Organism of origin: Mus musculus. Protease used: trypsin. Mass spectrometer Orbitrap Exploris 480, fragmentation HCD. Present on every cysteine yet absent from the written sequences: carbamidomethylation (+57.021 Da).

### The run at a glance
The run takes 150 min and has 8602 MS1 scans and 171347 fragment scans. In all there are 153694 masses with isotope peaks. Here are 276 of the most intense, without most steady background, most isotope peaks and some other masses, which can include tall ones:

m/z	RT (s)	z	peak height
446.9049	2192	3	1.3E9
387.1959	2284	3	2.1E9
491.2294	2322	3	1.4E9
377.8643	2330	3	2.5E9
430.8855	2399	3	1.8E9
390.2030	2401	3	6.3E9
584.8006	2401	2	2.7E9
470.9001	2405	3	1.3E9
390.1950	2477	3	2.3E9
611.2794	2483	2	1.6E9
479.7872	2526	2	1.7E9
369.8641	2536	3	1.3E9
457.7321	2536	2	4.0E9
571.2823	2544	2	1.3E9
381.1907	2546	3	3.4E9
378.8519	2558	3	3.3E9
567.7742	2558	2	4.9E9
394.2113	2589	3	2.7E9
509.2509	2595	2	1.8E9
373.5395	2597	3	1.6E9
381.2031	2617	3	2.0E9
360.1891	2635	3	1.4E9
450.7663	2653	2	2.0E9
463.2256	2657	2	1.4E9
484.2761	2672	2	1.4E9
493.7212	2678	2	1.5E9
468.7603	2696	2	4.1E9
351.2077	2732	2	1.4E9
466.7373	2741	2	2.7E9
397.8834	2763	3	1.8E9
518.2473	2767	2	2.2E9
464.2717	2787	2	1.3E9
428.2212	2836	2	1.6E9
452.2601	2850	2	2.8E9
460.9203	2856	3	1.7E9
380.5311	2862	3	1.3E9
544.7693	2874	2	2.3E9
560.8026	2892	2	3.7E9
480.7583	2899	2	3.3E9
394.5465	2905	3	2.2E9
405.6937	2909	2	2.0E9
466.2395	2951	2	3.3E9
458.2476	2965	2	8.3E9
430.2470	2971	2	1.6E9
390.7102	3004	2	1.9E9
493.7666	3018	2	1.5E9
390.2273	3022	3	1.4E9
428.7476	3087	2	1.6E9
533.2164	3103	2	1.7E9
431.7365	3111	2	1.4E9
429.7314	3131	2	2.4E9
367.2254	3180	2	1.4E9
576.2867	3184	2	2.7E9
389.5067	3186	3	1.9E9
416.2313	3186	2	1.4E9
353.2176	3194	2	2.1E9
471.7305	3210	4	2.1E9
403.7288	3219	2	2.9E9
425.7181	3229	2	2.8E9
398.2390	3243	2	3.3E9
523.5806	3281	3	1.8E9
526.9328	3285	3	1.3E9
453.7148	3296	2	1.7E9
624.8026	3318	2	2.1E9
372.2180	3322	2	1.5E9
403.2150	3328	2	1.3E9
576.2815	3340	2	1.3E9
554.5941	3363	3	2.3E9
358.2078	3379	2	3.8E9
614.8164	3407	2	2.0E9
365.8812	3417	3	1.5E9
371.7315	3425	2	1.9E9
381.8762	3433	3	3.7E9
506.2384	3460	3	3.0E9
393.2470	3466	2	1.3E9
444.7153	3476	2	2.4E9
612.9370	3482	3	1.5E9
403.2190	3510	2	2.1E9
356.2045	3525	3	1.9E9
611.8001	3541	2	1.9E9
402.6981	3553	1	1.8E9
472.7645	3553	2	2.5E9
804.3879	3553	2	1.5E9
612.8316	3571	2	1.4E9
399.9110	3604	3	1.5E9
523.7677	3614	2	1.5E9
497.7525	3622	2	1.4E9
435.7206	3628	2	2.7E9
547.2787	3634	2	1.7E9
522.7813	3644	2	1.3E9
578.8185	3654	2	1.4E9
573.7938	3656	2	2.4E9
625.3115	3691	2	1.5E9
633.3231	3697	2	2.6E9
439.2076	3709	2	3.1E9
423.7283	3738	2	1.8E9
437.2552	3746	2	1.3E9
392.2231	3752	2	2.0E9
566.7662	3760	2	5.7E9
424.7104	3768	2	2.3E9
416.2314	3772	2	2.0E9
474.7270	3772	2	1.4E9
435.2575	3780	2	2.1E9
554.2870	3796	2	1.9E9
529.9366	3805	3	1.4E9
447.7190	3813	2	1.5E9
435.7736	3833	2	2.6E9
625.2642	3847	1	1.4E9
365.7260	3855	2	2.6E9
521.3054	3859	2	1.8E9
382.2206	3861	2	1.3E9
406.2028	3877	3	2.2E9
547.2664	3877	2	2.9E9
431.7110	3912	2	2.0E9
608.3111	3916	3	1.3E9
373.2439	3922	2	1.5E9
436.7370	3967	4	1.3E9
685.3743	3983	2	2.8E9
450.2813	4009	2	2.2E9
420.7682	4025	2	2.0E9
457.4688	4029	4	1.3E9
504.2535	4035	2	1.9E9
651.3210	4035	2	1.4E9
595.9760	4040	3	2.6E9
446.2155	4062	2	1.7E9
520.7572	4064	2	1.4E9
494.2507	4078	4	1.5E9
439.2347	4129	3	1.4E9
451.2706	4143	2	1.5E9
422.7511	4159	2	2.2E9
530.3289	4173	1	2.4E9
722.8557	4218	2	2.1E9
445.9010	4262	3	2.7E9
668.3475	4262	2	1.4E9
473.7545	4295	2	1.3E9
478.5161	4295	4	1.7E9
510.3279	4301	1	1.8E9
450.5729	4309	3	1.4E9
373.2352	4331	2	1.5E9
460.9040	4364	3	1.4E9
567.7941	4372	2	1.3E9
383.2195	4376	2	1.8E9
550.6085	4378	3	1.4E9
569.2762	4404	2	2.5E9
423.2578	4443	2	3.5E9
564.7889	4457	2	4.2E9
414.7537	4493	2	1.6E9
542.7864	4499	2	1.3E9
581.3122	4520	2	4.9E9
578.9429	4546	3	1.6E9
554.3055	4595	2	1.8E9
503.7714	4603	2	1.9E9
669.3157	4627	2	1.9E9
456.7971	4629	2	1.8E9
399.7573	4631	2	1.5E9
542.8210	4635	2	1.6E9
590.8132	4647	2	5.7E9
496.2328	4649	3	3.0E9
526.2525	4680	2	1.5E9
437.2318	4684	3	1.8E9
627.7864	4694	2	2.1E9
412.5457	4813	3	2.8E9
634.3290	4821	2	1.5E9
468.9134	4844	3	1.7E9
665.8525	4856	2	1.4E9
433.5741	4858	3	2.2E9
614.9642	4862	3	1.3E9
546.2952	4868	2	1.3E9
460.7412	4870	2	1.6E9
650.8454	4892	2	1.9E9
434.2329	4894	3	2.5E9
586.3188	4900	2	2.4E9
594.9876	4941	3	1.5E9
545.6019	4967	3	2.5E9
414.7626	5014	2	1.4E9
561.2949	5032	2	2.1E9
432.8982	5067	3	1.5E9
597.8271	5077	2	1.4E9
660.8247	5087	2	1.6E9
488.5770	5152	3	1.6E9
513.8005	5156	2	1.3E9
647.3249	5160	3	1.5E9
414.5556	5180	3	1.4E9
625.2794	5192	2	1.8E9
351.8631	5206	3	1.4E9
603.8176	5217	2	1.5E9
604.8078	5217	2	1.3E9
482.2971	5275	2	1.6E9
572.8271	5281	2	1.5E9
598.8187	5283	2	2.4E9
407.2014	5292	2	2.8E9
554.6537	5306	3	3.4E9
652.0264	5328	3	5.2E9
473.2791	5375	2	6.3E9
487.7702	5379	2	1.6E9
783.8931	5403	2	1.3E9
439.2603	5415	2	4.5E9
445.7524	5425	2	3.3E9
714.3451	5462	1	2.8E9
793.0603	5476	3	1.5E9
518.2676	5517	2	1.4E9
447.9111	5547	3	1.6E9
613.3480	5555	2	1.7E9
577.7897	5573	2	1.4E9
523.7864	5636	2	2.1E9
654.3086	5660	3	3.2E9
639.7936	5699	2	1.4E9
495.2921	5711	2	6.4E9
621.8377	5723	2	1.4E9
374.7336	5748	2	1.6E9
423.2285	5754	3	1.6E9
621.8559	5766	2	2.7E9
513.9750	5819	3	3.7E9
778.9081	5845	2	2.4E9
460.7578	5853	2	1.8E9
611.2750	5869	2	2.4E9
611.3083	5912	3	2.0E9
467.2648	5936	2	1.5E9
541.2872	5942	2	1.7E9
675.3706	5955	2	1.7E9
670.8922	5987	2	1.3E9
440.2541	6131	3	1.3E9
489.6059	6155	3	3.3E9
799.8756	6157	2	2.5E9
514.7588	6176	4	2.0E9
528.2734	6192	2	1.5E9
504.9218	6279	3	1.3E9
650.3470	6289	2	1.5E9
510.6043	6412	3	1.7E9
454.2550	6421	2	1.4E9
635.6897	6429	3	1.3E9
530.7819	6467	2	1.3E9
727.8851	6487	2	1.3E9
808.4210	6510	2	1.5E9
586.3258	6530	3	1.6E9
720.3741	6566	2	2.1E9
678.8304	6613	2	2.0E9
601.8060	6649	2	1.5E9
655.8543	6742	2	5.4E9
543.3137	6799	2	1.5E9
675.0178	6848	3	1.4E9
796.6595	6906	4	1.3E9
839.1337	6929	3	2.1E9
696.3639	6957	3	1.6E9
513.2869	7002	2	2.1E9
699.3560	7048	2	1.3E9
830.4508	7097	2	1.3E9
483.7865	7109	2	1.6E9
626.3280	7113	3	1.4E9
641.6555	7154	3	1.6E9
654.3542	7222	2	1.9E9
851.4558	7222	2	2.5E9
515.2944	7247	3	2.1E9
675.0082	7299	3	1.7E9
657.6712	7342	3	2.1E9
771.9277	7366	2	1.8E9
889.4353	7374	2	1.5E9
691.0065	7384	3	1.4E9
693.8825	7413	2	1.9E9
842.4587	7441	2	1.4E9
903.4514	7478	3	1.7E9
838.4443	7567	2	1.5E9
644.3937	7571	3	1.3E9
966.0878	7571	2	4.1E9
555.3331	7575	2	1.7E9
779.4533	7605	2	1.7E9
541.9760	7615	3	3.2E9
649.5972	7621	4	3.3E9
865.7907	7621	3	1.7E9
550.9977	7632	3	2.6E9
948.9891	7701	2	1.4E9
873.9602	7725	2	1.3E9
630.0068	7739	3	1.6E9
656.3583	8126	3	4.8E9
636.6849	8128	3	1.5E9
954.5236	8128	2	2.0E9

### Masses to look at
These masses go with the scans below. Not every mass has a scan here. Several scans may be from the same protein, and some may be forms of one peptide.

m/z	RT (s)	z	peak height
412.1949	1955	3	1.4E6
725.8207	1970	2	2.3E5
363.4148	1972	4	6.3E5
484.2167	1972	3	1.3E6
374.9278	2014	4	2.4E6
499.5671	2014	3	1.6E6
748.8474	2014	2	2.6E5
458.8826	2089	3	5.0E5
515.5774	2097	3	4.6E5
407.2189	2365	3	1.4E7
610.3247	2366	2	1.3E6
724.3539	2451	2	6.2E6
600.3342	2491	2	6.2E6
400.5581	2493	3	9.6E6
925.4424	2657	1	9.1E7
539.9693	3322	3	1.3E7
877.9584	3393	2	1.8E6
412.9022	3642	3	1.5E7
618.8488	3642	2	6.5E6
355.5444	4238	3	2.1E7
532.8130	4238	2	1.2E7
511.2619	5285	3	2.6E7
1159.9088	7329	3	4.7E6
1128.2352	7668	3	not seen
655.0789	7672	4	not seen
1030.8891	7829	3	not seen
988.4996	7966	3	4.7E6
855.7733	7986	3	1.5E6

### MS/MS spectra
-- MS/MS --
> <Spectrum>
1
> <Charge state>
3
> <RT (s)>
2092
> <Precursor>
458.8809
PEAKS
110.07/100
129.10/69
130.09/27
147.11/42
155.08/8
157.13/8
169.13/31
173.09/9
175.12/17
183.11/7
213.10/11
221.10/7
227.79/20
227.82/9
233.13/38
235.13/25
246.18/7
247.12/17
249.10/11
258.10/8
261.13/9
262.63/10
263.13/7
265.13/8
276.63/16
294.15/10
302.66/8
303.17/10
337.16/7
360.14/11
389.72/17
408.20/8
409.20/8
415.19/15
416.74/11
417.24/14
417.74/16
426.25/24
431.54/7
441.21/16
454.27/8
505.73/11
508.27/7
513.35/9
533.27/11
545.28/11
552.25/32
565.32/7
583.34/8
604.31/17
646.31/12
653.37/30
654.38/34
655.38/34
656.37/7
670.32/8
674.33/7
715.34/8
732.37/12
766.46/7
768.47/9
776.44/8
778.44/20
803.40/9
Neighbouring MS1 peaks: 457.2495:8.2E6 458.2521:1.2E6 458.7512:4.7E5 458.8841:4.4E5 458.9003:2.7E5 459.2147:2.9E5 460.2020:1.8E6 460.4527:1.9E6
Peak assignments: y1 +K at 147.11, y2 +M[+15.9949] at 294.15, b3 +REE at 415.19, b4 +H at 552.25, b4++ at 276.63, b7++ +LSE at 441.21, b8++ +E at 505.73, y1-H2O at 129.10, y1-NH3 at 130.09, y6-CH4SO at 646.31, imm H at 110.07
Suggested sequence: REEHLSEEAM[+15.9949]K, near certain
From: Aftiphilin (Aftph, Q80WT5)

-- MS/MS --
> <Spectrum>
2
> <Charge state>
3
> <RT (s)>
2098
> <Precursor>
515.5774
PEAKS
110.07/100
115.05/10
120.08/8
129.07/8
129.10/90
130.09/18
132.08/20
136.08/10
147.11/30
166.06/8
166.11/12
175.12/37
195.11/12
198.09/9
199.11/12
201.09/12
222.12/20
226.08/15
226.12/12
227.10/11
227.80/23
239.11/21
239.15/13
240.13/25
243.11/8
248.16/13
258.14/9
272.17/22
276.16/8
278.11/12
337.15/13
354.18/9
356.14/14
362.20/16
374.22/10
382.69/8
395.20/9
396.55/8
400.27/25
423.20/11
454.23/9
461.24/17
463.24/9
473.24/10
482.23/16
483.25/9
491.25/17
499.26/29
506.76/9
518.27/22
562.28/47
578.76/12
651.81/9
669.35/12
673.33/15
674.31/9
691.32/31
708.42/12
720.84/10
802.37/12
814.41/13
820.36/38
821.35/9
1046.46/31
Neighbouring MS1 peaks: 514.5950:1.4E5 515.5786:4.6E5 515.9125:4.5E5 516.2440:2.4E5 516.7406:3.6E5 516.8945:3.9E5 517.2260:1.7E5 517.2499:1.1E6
Peak assignments: y1 +K at 147.11, y2 +T at 248.16, y3 +N at 362.20, y4 +E at 491.25, y5 +A at 562.28, y6 +E at 691.32, y7 +E at 820.36, y9 +PE at 1046.46, y11++ +KQ at 651.81, b2 +NQ at 243.11, b4 +KQ at 499.26, y1-H2O at 129.10, y1-NH3 at 130.09, y4-H2O at 473.24, y7-H2O at 802.37, y10-H2O++ at 578.76, b2-NH3 at 226.08, b3-NH3 at 354.18, b4-NH3 at 482.23, int. PEE at 356.14
Suggested sequence: NQKQPEEEAENTK, near certain
From: Pericentriolar material 1 protein (Pcm1, Q9R0L6)

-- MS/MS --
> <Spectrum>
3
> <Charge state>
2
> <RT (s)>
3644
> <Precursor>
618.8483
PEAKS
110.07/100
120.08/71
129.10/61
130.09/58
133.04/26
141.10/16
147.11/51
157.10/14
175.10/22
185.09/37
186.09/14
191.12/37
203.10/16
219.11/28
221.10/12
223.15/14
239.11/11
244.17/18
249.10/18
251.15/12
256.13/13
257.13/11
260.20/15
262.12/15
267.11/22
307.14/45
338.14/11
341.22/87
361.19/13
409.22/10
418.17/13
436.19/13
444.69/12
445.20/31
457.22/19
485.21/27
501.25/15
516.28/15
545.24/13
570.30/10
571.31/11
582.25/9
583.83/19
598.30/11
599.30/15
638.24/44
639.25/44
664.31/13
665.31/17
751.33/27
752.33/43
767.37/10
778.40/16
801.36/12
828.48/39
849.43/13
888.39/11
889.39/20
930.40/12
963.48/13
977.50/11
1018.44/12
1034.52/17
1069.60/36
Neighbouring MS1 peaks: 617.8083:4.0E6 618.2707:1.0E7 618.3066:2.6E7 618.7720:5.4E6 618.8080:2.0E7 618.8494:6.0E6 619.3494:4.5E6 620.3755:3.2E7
Peak assignments: y1 +K at 147.11, y2 +L at 260.20, y8 at 828.48, b4 at 409.22, b8 at 767.37, b10 +PL at 977.50, y1-H2O at 129.10, y1-NH3 at 130.09, a3 at 244.17, imm H at 110.07
Suggested sequence: GLTHPSSSPLLK, very likely
From: Protein Wiz (Wiz, O88286)

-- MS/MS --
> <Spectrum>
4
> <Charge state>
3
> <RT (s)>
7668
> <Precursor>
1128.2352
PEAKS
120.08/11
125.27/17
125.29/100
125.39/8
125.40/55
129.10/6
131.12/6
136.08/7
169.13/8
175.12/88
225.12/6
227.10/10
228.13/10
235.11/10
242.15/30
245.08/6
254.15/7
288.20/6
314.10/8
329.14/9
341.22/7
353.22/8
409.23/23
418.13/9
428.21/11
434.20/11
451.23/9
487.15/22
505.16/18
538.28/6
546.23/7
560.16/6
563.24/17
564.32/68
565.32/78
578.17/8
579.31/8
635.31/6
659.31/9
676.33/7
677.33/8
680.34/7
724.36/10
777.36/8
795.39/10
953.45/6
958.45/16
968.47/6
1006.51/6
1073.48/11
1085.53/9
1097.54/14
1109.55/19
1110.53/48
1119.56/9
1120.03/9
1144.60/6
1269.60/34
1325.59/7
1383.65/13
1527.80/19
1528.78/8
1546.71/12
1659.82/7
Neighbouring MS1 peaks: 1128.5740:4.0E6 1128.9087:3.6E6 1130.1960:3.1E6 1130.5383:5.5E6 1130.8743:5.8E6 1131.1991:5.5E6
Peak assignments: y1 +R at 175.12, y3 +PH at 409.23, y4 +E at 538.28, y5 +W at 724.36, y6 +A at 795.39, y7 +Y at 958.45, y8 +D at 1073.48, y10 +PV at 1269.60, y10++ at 635.31, y11 +N at 1383.65, y12 +Y at 1546.71, y13 +I at 1659.82, y17++ at 1006.51, y19++ +PE at 1119.56, b2 +LN at 228.13, b4 +AE at 428.21, b10 at 1144.60, int. PVG at 254.15, int. PVGV at 353.22, int. PEPVGV at 579.31, imm F at 120.08, imm Y at 136.08
Suggested sequence: LNAELSQLQFPEPVGVIYNPVDYAWEPHR at M+1, near certain
From: Single-strand selective monofunctional uracil DNA glycosylase (Smug1, Q6P5C5)

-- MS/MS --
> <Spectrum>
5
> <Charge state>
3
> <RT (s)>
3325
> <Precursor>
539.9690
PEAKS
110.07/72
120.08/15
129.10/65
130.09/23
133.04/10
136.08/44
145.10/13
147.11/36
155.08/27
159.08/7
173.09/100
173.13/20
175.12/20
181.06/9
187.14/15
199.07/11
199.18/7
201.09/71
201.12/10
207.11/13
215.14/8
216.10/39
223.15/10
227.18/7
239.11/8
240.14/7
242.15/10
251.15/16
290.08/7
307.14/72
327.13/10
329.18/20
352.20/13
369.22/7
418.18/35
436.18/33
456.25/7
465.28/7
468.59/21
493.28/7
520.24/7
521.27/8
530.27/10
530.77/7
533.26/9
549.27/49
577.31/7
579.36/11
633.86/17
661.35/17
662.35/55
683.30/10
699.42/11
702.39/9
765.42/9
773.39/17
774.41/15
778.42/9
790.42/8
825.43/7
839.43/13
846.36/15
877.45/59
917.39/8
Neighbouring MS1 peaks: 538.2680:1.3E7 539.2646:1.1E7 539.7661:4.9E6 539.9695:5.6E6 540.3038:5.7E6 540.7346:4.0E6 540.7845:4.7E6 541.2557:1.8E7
Peak assignments: y1 +K at 147.11, y4 +EQE at 533.26, y5 +K at 661.35, y7++ +HL at 456.25, y9++ +IE at 577.31, y10++ +L at 633.86, y11++ +H at 702.39, y11+++ at 468.59, b2 +LT at 215.14, b3 +H at 352.20, b4 +L at 465.28, y1-H2O at 129.10, y1-NH3 at 130.09, a2 at 187.14, imm H at 110.07
Suggested sequence: LTHLIEHLKEQEK, near certain
From: Pericentriolar material 1 protein (Pcm1, Q9R0L6)

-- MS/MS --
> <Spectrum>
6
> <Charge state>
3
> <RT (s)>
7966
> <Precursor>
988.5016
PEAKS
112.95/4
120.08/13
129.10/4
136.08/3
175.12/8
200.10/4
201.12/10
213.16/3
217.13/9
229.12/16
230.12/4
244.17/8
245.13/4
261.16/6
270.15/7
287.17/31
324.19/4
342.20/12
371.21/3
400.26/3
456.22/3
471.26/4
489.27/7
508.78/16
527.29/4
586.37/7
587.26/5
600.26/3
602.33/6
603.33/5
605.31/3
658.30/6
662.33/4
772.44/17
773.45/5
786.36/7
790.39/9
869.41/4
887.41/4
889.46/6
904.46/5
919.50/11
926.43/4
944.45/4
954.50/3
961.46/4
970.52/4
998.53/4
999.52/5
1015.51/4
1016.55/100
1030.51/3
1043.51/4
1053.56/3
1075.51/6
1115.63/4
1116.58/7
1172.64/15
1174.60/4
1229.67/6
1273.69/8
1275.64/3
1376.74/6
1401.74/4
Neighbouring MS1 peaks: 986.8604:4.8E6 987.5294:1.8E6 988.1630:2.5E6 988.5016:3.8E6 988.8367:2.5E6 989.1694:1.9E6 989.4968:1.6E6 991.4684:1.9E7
Peak assignments: y1 +R at 175.12, y5 at 586.37, y7 +GE at 772.44, y8 +F at 919.50, y9 +P at 1016.55, y9++ at 508.78, y10 +V at 1115.63, y11 +G at 1172.64, y12 +T at 1273.69, y13 +Q at 1401.74, b2 +EV at 229.12, b3 +L at 342.20, b4 +F at 489.27, b8 at 904.46, y9-H2O at 998.53, y9-NH3 at 999.52, b3-H2O at 324.19, b4-H2O at 471.26, a2 at 201.12, int. AQ at 200.10, int. VL at 213.16, int. PF-CO at 217.13, int. PF at 245.13, int. LF at 261.16, int. PGPFG at 456.22, int. PGPFGM at 587.26, imm F at 120.08
Suggested sequence: EVLFLGMNPGPFGMAQTGVPFGEVNVVR at M+1, very likely
From: Single-strand selective monofunctional uracil DNA glycosylase (Smug1, Q6P5C5)

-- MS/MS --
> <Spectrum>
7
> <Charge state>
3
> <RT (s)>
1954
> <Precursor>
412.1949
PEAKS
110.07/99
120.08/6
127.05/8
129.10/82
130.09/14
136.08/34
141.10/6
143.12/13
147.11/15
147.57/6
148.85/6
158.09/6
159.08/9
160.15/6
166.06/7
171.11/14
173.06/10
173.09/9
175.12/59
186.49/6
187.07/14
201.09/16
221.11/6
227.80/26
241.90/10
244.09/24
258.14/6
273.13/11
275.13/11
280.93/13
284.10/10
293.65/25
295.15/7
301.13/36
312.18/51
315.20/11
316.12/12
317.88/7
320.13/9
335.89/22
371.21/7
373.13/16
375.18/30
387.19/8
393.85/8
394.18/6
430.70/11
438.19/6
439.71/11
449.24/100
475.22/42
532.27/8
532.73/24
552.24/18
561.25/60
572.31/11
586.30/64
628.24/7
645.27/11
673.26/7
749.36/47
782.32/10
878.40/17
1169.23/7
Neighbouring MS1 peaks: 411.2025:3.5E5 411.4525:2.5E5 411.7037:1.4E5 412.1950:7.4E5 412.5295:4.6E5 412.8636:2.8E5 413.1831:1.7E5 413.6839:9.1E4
Peak assignments: y1 +R at 175.12, y2 +H at 312.18, y3 +H at 449.24, y4 +H at 586.30, y4++ at 293.65, y5 +Y at 749.36, y5++ at 375.18, y6 +E at 878.40, y6++ at 439.71, y7++ +A at 475.22, y8++ +D at 532.73, y9++ +G at 561.25, b2 +LG at 171.11, y1-NH3 at 158.09, y2-NH3 at 295.15, y6-H2O++ at 430.70, y9-H2O++ at 552.24, a2 at 143.12, a3 at 258.14, int. DA-CO at 159.08, int. GD at 173.06, int. AE-CO at 173.09, int. DA at 187.07, int. AE at 201.09, int. GDA at 244.09, int. YH-CO at 273.13, int. HH at 275.13, int. YH at 301.13, int. DAE at 316.12, int. GDAE at 373.13, int. YHH at 438.19, imm H at 110.07, imm Y at 136.08
Suggested sequence: LGDAEYHHHR, near certain
From: Protein Jade-3 (Jade3, Q6IE82)

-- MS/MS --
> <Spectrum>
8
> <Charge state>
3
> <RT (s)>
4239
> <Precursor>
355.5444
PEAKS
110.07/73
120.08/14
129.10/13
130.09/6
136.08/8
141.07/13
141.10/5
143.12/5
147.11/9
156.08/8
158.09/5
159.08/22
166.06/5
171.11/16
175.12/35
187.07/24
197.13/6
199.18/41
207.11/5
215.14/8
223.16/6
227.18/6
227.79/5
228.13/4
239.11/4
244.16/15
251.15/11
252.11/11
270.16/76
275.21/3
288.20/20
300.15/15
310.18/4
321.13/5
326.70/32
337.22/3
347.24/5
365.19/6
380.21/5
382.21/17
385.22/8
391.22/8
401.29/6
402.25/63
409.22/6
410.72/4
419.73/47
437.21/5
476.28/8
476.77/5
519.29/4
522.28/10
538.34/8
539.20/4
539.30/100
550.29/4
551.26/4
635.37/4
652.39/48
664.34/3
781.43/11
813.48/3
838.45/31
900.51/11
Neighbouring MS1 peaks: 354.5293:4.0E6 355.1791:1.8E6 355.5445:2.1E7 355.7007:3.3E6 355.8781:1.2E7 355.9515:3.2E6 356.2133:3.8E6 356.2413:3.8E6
Peak assignments: y1 +R at 175.12, y2 +L at 288.20, y3 +N at 402.25, y4 +H at 539.30, y4++ at 270.16, y5 +L at 652.39, y5++ at 326.70, y6 +E at 781.43, y6++ at 391.22, y7 +G at 838.45, y7++ at 419.73, b2 +LL at 227.18, y1-NH3 at 158.09, y3-NH3 at 385.22, y4-NH3 at 522.28, y6-H2O++ at 382.21, y7-H2O++ at 410.72, b7-H2O++ at 380.21, a2 at 199.18, int. LG-CO at 143.12, int. GE-CO at 159.08, int. LG at 171.11, int. GE at 187.07, int. LH-CO at 223.16, int. NL at 228.13, int. LH at 251.15, int. HN at 252.11, int. LGE at 300.15, int. LHN at 365.19, int. GELH at 437.21, imm H at 110.07
Suggested sequence: LLGELHNLR, near certain
From: Pericentriolar material 1 protein (Pcm1, Q9R0L6)
Probably mixed in: LPATHSFQHLLR, charge 4, m/z 355.70; its peaks: y3 at 401.29, y4 at 538.34, y6 at 813.48, y7 at 900.51

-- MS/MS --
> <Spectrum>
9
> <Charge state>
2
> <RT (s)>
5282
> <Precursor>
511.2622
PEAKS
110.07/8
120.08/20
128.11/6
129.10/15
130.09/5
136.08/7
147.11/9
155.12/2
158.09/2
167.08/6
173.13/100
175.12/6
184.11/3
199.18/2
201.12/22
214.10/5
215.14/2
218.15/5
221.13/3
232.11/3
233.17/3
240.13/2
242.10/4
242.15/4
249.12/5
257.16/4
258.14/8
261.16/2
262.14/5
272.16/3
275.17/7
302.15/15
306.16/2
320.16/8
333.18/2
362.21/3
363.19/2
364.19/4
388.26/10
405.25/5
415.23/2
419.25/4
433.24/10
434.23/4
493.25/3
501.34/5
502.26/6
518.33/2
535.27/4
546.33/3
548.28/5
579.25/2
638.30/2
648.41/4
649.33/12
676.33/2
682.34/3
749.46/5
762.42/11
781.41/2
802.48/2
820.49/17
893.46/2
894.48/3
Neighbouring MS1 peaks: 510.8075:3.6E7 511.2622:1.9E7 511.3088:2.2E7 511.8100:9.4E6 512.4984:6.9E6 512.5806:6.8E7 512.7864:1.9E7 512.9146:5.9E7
Peak assignments: y1 +R at 175.12, y2 +M at 306.16, y3 +L at 419.25, y4 +E at 548.28, y5 +T at 649.33, y6 +L at 762.42, y7 +M at 893.46, y1-NH3 at 158.09, b2-H2O at 242.10, a2 at 232.11, prec-H2O++ at 502.26
Suggested sequence: QMLTELMR, very likely
From: Pericentriolar material 1 protein (Pcm1, Q9R0L6)
Probably mixed in: NDASHLLVFTTDAK, charge 3, m/z 511.26; its peaks: y1 at 147.11, y2 at 218.15, y3 at 333.18, y5 at 535.27, y6 at 682.34, y7 at 781.41

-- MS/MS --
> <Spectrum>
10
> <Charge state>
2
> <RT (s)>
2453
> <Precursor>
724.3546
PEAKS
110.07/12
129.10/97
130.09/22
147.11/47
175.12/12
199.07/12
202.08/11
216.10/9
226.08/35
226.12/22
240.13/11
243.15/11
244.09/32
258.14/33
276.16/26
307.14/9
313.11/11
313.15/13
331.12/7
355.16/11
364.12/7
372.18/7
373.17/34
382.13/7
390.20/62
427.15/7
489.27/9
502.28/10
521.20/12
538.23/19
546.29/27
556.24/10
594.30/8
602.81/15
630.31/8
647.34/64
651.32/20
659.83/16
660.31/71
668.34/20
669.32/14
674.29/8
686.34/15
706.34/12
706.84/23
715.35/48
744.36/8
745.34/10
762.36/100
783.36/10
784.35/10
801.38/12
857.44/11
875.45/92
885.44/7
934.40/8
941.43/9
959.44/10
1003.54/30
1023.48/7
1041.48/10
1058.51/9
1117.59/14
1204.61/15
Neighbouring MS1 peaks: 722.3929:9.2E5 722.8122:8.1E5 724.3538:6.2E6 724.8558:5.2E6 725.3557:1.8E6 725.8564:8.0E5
Peak assignments: y1 +K at 147.11, y2 +E at 276.16, y3 +N at 390.20, y5 +GV at 546.29, y6 +T at 647.34, y7 +D at 762.36, y8 +I at 875.45, y9 +K at 1003.54, y10 +N at 1117.59, y11 +S at 1204.61, y11++ at 602.81, y12++ +N at 659.83, b2 +EN at 244.09, b3 +S at 331.12, b6 +NKI at 686.34, b7 +D at 801.38, b9 +TG at 959.44, b10 +V at 1058.51, y1-H2O at 129.10, y1-NH3 at 130.09, y2-H2O at 258.14, y3-H2O at 372.18, y3-NH3 at 373.17, y6-NH3 at 630.31, y7-H2O at 744.36, y7-NH3 at 745.34, y8-H2O at 857.44, y11-NH3++ at 594.30, y12-NH3++ at 651.32, b2-H2O at 226.08, b3-H2O at 313.11, b5-NH3 at 556.24, b6-H2O at 668.34, b6-NH3 at 669.32, b7-H2O at 783.36, b7-NH3 at 784.35, b9-H2O at 941.43, b10-NH3 at 1041.48, a2 at 216.10, prec-H2O++ at 715.35, int. NS at 202.08, int. NK at 243.15
Suggested sequence: ENSNKIDTGVNEK, near certain
From: Pericentriolar material 1 protein (Pcm1, Q9R0L6)

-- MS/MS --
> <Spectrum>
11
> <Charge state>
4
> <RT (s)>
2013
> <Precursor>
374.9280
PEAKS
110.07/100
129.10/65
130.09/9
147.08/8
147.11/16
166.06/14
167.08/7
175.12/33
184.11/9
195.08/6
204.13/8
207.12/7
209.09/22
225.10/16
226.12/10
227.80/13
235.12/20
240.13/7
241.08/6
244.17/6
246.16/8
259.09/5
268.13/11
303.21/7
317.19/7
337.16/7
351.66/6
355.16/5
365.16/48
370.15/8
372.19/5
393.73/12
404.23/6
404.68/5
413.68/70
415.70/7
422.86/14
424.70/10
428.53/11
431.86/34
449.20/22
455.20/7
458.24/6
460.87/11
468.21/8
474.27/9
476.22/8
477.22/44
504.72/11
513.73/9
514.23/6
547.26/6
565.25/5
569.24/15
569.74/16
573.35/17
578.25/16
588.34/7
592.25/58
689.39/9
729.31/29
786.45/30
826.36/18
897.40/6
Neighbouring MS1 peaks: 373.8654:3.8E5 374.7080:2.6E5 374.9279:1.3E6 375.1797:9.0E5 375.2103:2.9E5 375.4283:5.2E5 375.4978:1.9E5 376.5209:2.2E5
Peak assignments: y1 +R at 175.12, y2 +A at 246.16, y3 +A at 317.19, y4 +C at 477.22, y5 +D at 592.25, y6 +H at 729.31, y6++ at 365.16, y7 +P at 826.36, y7++ at 413.68, y8 +A at 897.40, y8++ at 449.20, y9++ +E at 513.73, y10++ +E at 578.25, y11+++ +K at 428.53, y7-H2O++ at 404.68, y9-H2O++ at 504.72, y10-H2O++ at 569.24, y10-NH3++ at 569.74, int. PH-CO at 207.12, int. PH at 235.12, int. EE-H2O at 241.08, int. EE at 259.09, int. NKE at 372.19, imm H at 110.07
Suggested sequence: VNKEEAPHDCAAR, near certain
From: m7GpppN-mRNA hydrolase (Dcp2, Q9CYC6)

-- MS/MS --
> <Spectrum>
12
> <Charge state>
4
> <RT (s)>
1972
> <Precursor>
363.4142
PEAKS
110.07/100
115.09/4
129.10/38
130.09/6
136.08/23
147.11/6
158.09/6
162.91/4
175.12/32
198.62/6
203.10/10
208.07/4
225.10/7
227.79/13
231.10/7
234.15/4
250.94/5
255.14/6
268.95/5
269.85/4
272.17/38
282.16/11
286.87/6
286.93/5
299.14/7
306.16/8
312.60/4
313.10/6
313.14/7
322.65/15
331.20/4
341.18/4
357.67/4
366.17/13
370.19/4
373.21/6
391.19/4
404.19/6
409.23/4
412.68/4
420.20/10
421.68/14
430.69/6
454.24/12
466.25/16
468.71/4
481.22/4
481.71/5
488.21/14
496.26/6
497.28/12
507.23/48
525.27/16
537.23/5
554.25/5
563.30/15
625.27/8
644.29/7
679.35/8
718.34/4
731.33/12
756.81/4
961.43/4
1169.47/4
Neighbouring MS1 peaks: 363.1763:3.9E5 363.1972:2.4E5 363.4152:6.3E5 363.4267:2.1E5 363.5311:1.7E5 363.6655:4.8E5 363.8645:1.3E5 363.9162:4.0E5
Peak assignments: y1 +R at 175.12, y2 +M at 306.16, y3 +N at 420.20, y4 +S at 507.23, y5 +H at 644.29, y5++ at 322.65, y6 +S at 731.33, y6++ at 366.17, y7++ +E at 430.69, y8++ +T at 481.22, y1-NH3 at 158.09, y7-H2O++ at 421.68, int. TE-CO at 203.10, int. SH at 225.10, int. TE at 231.10, imm H at 110.07
Suggested sequence: MKTETESHSNMR, near certain
From: Pericentriolar material 1 protein (Pcm1, Q9R0L6)
Probably mixed in: ERPAAPGHPR, charge 3, m/z 363.20; its peaks: y2 at 272.17, y3 at 409.23, b4 at 454.24, y4 at 466.25, b5 at 525.27, y5 at 563.30, b7 at 679.35

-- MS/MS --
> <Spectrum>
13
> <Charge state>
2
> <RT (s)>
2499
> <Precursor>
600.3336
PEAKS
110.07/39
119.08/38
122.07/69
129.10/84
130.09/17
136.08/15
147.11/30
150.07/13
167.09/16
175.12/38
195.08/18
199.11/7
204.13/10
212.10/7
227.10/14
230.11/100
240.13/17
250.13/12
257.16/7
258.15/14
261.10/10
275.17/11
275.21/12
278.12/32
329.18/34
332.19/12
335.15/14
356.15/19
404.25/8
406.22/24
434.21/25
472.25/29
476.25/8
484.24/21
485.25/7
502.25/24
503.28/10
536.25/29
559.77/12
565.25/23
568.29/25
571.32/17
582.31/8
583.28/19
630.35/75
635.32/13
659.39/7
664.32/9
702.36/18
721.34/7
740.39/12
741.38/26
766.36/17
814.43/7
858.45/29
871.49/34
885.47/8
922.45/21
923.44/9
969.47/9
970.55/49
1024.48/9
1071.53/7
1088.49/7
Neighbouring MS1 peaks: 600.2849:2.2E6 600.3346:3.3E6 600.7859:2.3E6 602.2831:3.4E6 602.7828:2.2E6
Peak assignments: y1 +K at 147.11, y2 +K at 275.21, y3 +E at 404.25, y5 +PE at 630.35, y7 +LQ at 871.49, y8 +V at 970.55, b2 +TQ at 230.11, b3 +V at 329.18, y1-H2O at 129.10, y1-NH3 at 130.09, y6-H2O at 740.39, y6-NH3 at 741.38, b2-H2O at 212.10, int. PEE at 356.15, int. PEEK at 484.24
Suggested sequence: TQVLQPEEKK, near certain
From: Mitochondrial inner membrane m-AAA protease component AFG3L2 (Afg3l2, Q8JZQ2)

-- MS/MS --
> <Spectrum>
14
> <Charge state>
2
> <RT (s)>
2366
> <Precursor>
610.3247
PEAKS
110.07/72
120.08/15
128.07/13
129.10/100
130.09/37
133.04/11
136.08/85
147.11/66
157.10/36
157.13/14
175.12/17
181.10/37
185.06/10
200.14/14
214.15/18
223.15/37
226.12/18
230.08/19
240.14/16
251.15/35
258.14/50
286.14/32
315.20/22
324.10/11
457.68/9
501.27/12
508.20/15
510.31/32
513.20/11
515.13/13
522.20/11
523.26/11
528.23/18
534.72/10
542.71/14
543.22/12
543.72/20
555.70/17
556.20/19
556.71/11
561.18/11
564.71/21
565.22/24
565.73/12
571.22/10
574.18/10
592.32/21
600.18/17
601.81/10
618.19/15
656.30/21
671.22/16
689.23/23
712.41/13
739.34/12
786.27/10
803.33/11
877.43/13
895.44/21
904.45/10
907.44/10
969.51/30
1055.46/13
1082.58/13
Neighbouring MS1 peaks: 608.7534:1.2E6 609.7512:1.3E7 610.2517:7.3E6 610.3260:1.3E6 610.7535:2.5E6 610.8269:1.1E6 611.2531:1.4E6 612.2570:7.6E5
Peak assignments: y1 +K at 147.11, y3 +PA at 315.20, y9 at 969.51, y10 +L at 1082.58, b2 +HL at 251.15, y1-H2O at 129.10, y1-NH3 at 130.09, y2-H2O at 200.14, a2 at 223.15, prec-NH3++ at 601.81, imm H at 110.07
Suggested sequence: HLLETHSSPAK, very likely
From: Aftiphilin (Aftph, Q80WT5)

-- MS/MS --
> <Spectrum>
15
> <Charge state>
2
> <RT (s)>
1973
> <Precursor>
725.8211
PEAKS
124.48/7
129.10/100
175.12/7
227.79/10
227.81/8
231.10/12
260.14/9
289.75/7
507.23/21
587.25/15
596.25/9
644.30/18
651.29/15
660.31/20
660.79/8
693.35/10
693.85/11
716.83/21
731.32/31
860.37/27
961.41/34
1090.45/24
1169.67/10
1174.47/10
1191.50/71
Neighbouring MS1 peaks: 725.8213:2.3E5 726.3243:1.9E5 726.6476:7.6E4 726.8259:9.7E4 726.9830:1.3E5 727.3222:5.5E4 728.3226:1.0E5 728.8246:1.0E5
Same neutral mass as scan 12, in a different charge state and at about the same time. Recurring here: that scan's y1, y4, y5 and y6.
Peak assignments: y1 +R at 175.12, y4 +SNM at 507.23, y5 +H at 644.30, y6 +S at 731.32, y7 +E at 860.37, y8 +T at 961.41, y9 +E at 1090.45, y10 +T at 1191.50, y10++ at 596.25, y11++ +K at 660.31, b2 +MK at 260.14, y10-NH3 at 1174.47, y10-H2O++ at 587.25, y11-H2O++ at 651.29, prec-H2O++ at 716.83, int. TE at 231.10
Suggested sequence: MKTETESHSNMR, near certain
From: Pericentriolar material 1 protein (Pcm1, Q9R0L6)

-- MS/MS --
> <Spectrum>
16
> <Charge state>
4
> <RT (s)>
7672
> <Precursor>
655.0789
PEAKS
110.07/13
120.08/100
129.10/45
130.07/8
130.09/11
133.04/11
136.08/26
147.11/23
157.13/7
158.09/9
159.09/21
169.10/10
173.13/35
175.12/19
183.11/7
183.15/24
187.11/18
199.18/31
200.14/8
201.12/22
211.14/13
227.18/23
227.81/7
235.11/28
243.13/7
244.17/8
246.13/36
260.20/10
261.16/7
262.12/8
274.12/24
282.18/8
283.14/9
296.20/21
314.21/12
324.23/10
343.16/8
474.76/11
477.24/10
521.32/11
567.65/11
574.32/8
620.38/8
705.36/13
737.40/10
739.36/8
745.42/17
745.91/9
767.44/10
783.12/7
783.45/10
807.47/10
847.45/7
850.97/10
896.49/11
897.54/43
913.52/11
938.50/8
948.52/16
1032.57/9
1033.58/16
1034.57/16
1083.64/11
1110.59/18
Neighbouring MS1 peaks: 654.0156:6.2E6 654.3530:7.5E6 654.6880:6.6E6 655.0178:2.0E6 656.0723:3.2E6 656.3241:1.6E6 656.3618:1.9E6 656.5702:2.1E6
Peak assignments: y1 +K at 147.11, y2 +L at 260.20, y4 +NF at 521.32, y4++ at 261.16, y5 +V at 620.38, y6 +F at 767.44, y7 +E at 896.49, b13++ at 739.36, y1-H2O at 129.10, y1-NH3 at 130.09, y14-NH3++ at 847.45, int. DVAG at 343.16, imm F at 120.08, imm C(cam) at 133.04
Suggested sequence: FKDVAGCEEAKLEIMEFVNFLK, very likely
From: Mitochondrial inner membrane m-AAA protease component AFG3L2 (Afg3l2, Q8JZQ2)

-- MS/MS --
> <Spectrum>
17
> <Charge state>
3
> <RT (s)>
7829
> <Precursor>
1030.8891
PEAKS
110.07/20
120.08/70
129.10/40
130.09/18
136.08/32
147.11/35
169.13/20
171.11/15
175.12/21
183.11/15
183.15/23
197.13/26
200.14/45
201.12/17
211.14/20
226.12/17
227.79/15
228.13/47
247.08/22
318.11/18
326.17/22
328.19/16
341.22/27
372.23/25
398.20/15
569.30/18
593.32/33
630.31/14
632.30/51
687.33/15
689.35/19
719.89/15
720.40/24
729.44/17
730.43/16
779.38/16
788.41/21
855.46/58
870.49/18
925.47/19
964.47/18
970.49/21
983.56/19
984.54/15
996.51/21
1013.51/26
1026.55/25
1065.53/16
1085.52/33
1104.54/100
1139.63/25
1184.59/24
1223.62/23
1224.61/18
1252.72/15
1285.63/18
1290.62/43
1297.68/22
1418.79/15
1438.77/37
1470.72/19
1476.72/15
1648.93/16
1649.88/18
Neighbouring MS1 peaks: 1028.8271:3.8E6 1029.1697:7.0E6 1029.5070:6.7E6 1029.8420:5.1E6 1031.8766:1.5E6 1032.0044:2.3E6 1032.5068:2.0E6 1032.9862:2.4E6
Peak assignments: y1 +K at 147.11, y9 at 983.56, y13 at 1438.77, y13++ at 719.89, y15 +PL at 1648.93, y22++ at 1139.63, b2 +VP at 197.13, b9 at 925.47, b10 +A at 996.51, y1-H2O at 129.10, y1-NH3 at 130.09, y2-H2O at 200.14, y2-NH3 at 201.12, b11-H2O at 1065.53, b13-H2O at 1223.62, a2 at 169.13, imm H at 110.07, y13++ iso1 at 720.40
Suggested sequence: VPLPGTSCLASASVTPLPMNLLDSLTVHAK at M+1, very likely
From: Mediator of RNA polymerase II transcription subunit 23 (Med23, Q80YQ2)

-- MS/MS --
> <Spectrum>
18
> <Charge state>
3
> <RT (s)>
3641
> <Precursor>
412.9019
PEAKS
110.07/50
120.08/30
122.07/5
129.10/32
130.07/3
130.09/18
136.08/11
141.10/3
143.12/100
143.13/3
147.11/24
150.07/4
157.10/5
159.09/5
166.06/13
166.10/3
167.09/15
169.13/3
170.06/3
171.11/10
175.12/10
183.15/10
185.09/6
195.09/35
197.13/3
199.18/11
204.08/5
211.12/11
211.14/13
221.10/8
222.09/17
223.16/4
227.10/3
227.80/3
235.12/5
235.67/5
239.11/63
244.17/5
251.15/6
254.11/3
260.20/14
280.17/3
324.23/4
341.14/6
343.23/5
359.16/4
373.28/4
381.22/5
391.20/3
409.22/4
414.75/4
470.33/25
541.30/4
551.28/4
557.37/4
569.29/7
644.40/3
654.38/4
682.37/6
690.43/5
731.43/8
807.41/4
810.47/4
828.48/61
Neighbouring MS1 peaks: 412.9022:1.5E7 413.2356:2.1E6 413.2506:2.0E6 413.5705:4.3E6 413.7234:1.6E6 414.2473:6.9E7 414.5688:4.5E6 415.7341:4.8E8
The same neutral mass as scan 3, in a different charge state and at about the same time. The peaks in common include that scan's b4, y1, y2 and y8.
Peak assignments: y1 +K at 147.11, y2 +L at 260.20, y3 +L at 373.28, y4 +P at 470.33, y4++ at 235.67, y5 +S at 557.37, y6 +S at 644.40, y7 +S at 731.43, y8 +P at 828.48, y8++ at 414.75, b2 +GL at 171.11, b4 +TH at 409.22, y1-H2O at 129.10, y1-NH3 at 130.09, y8-H2O at 810.47, b4-H2O at 391.20, a2 at 143.12, a3 at 244.17, int. PS-CO at 157.10, int. PL-CO at 183.15, int. PS at 185.09, int. TH-CO at 211.12, int. PL at 211.14, int. TH-H2O at 221.10, int. HP at 235.12, int. TH at 239.11, int. PLL at 324.23, int. PSSS at 359.16, int. PSSSPL at 569.29, imm H at 110.07
Suggested sequence: GLTHPSSSPLLK, near certain
From: Protein Wiz (Wiz, O88286)

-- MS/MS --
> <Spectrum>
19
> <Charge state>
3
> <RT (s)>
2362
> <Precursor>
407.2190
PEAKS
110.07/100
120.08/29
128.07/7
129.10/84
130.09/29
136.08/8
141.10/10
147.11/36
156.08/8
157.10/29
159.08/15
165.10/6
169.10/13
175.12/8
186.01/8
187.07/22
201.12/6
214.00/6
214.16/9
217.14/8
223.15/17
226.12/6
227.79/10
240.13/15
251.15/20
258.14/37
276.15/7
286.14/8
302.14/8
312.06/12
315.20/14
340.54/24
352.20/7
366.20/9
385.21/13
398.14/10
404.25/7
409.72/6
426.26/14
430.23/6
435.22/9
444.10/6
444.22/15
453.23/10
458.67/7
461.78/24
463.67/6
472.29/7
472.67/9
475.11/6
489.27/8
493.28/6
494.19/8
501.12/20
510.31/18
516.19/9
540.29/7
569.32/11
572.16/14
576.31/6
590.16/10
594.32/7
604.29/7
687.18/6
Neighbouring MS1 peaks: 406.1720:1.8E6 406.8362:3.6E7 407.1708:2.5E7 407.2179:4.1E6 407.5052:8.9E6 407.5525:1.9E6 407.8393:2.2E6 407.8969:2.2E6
Same neutral mass as scan 14, at another charge and at about the same time. Recurring here: that scan's b2, y1 and y3.
Peak assignments: y1 +K at 147.11, y3 +PA at 315.20, y5 +SS at 489.27, b2 +HL at 251.15, b4 +LE at 493.28, b5 +T at 594.32, b6++ +H at 366.20, b7++ +S at 409.72, b8++ +S at 453.23, y1-H2O at 129.10, y1-NH3 at 130.09, y2-NH3 at 201.12, y4-NH3 at 385.21, b5-H2O at 576.31, b8-H2O++ at 444.22, a2 at 223.15, imm H at 110.07
Suggested sequence: HLLETHSSPAK, near certain
From: Aftiphilin (Aftph, Q80WT5)

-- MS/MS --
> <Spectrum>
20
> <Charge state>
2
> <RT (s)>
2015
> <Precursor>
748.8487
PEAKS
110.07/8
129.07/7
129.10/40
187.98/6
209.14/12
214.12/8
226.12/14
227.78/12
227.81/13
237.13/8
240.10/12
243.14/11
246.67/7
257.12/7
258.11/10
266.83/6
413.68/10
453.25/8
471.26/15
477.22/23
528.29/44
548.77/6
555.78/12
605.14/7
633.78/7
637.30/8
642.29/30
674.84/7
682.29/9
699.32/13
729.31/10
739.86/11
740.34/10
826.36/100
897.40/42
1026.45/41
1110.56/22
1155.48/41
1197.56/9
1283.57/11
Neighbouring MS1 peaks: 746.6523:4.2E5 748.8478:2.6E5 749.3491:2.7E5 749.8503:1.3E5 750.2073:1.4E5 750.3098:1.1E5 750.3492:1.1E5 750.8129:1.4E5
The same neutral mass as scan 11, in a different charge state and at about the same time. Shared peaks include scan 11's y4, y6, y7, y7++ and y8.
Peak assignments: y4 at 477.22, y6 +HD at 729.31, y7 +P at 826.36, y7++ at 413.68, y8 +A at 897.40, y9 +E at 1026.45, y10 +E at 1155.48, y11 +K at 1283.57, y11++ at 642.29, y12++ +N at 699.32, b2 +VN at 214.12, b4 +KE at 471.26, y11-NH3++ at 633.78, b4-H2O at 453.25, prec-NH3++ at 740.34, int. NK at 243.14, imm H at 110.07
Suggested sequence: VNKEEAPHDCAAR, near certain
From: m7GpppN-mRNA hydrolase (Dcp2, Q9CYC6)

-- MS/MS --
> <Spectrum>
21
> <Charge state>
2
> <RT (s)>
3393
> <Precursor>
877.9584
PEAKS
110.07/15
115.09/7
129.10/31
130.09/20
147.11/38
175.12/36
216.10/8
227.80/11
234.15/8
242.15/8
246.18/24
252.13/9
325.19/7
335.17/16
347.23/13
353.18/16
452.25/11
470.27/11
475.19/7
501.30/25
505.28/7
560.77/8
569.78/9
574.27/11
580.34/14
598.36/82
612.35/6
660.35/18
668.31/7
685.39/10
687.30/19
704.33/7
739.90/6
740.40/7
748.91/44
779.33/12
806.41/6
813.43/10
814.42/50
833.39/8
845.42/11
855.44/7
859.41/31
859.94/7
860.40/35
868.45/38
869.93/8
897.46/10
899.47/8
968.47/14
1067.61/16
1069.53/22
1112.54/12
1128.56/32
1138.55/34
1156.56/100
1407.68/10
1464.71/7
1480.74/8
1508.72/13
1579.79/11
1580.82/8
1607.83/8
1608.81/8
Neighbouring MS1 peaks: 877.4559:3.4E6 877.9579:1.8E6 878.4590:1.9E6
Peak assignments: y1 +K at 147.11, y2 +V at 246.18, y3 +T at 347.23, y5 +PG at 501.30, y6 +P at 598.36, y7 +S at 685.39, y11 at 1067.61, y12++ +R at 612.35, y15++ +SGE at 748.91, y16++ +D at 806.41, b7 at 687.30, b9 +PL at 897.46, b10 +A at 968.47, b11 +T at 1069.53, b12 +S at 1156.56, b15 +PPG at 1407.68, b16 +T at 1508.72, y1-H2O at 129.10, y1-NH3 at 130.09, y6-H2O at 580.34, y15-H2O++ at 739.90, y15-NH3++ at 740.40, b12-H2O at 1138.55, b12-H2O++ at 569.78, a2 at 115.09, a12 at 1128.56, a16 at 1480.74, prec-H2O++ at 868.45, int. PPG at 252.13, int. PPGT at 353.18, int. PPGTV at 452.25
Suggested sequence: AADSGERPLATSPPGTVK at M+1, near certain
From: Protein Wiz (Wiz, O88286)

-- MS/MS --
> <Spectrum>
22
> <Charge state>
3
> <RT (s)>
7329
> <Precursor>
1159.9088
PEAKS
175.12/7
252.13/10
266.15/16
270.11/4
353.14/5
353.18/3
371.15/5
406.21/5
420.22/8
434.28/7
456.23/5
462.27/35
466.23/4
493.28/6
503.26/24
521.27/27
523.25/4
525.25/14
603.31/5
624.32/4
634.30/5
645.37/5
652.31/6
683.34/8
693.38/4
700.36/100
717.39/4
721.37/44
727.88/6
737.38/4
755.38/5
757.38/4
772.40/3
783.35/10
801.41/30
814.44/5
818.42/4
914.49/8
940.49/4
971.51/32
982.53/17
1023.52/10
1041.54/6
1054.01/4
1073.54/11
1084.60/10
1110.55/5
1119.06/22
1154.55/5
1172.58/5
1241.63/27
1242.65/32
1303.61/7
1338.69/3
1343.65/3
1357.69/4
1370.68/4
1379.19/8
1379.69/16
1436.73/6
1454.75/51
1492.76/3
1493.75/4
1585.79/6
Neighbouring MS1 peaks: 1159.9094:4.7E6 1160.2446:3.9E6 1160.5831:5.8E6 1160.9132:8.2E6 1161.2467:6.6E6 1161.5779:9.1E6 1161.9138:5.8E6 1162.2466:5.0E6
Peak assignments: y1 +R at 175.12, y5 at 603.31, y6 +P at 700.36, y7 +T at 801.41, y8 +L at 914.49, y9 +G at 971.51, y10 +L at 1084.60, y13 +DGT at 1357.69, y14 +P at 1454.75, y14++ at 727.88, y15 +M at 1585.79, y22++ at 1119.06, y28++ at 1379.19, b6 at 525.25, b8 +PV at 721.37, b9 +P at 818.42, b12 +PGT at 1073.54, b14 +PA at 1241.63, b15 +P at 1338.69, b17 +PG at 1492.76, y6-NH3 at 683.34, y14-H2O at 1436.73, a8 at 693.38, int. PPG at 252.13, int. PPA at 266.15, int. PDG at 270.11, int. PPGT at 353.18, int. PDGT at 371.15, int. PAPPG at 420.22, int. PPAPV at 462.27, int. PPGTPA at 521.27, b14 iso1 at 1242.65, y28++ iso1 at 1379.69, b17 iso1 at 1493.75
Suggested sequence: GAMPPAPVPPGTPAPPGPATMMPDGTLGLTPPTTER, near certain
From: Non-POU domain-containing octamer-binding protein (Nono, Q99K48)

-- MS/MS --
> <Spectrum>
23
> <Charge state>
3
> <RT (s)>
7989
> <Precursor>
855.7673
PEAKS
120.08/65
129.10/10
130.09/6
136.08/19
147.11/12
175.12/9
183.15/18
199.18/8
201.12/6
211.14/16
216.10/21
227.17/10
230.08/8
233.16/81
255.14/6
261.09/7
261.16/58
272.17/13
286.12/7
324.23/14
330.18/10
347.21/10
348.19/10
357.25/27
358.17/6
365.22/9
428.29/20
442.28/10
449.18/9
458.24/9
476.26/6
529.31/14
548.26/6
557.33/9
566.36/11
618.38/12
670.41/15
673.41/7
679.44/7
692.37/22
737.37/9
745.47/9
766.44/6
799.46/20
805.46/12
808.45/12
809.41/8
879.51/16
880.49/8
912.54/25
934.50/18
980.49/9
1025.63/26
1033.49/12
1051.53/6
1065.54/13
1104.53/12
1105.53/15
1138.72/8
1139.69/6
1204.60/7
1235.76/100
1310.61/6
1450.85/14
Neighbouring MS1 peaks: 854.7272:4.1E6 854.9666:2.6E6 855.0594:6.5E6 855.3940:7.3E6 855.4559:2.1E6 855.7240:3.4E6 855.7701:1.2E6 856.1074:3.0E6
Peak assignments: y1 +R at 175.12, y2 +P at 272.17, y4 +GL at 442.28, y5 +S at 529.31, y6 +Y at 692.37, y7 +L at 805.46, y8 +E at 934.50, y9 +M at 1065.54, y11 +NM at 1310.61, b2 +LL at 227.17, y2-NH3 at 255.14, a2 at 199.18, imm Y at 136.08
Suggested sequence: LLLNGWETASAVNMMELYSGLPR, very likely
From: Leucine carboxyl methyltransferase 1 (Lcmt1, A2RTH5)

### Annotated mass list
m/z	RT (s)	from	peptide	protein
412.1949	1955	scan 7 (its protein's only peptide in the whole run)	LGDAEYHHHR	Jade3 (rests on one peptide)
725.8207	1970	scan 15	MKTETESHSNMR	Pcm1
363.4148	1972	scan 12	MKTETESHSNMR	Pcm1
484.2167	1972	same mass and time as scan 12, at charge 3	MKTETESHSNMR	Pcm1
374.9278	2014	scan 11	VNKEEAPHDCAAR	Dcp2
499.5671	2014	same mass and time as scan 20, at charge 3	VNKEEAPHDCAAR	Dcp2
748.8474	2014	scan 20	VNKEEAPHDCAAR	Dcp2
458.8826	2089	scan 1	REEHLSEEAM[+15.9949]K	Aftph
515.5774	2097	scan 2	NQKQPEEEAENTK	Pcm1
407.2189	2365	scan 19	HLLETHSSPAK	Aftph
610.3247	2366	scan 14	HLLETHSSPAK	Aftph
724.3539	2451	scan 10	ENSNKIDTGVNEK	Pcm1
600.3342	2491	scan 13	TQVLQPEEKK	Afg3l2
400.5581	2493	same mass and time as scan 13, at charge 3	TQVLQPEEKK	Afg3l2
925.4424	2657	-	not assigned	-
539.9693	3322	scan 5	LTHLIEHLKEQEK	Pcm1
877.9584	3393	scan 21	AADSGERPLATSPPGTVK at M+1	Wiz
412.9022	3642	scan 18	GLTHPSSSPLLK	Wiz
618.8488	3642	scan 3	GLTHPSSSPLLK	Wiz
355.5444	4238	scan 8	LLGELHNLR	Pcm1
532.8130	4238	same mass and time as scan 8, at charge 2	LLGELHNLR	Pcm1
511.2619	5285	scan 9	QMLTELMR	Pcm1
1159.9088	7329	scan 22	GAMPPAPVPPGTPAPPGPATMMPDGTLGLTPPTTER	Nono
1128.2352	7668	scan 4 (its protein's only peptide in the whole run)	LNAELSQLQFPEPVGVIYNPVDYAWEPHR at M+1	Smug1 (rests on one peptide)
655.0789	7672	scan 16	FKDVAGCEEAKLEIMEFVNFLK	Afg3l2
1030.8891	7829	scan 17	VPLPGTSCLASASVTPLPMNLLDSLTVHAK at M+1	Med23
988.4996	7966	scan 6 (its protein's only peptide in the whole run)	EVLFLGMNPGPFGMAQTGVPFGEVNVVR at M+1	Smug1 (rests on one peptide)
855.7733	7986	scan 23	LLLNGWETASAVNMMELYSGLPR	Lcmt1

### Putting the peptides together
- Scans 1, 14 and 19: 2 peptides of Aftiphilin (Aftph, Q80WT5). These scans cover residues 673-683 and 887-897 of its 931 residues.
- Scans 2, 5, 8, 9, 10, 12 and 15: 6 peptides of Pericentriolar material 1 protein (Pcm1, Q9R0L6). These scans cover residues 239-251, 413-421, 715-727, 1074-1081, 1193-1205 and 1528-1539 of its 2025 residues.
- Scans 3, 18 and 21: 2 peptides of Protein Wiz (Wiz, O88286). These scans cover residues 1009-1020 and 1539-1556 of its 1684 residues.
- Scans 4 and 6: 2 peptides of Single-strand selective monofunctional uracil DNA glycosylase (Smug1, Q6P5C5). These scans cover residues 40-68 and 80-107 of its 279 residues.
- Scans 13 and 16: 2 peptides of Mitochondrial inner membrane m-AAA protease component AFG3L2 (Afg3l2, Q8JZQ2). These scans cover residues 306-327 and 559-568 of its 802 residues.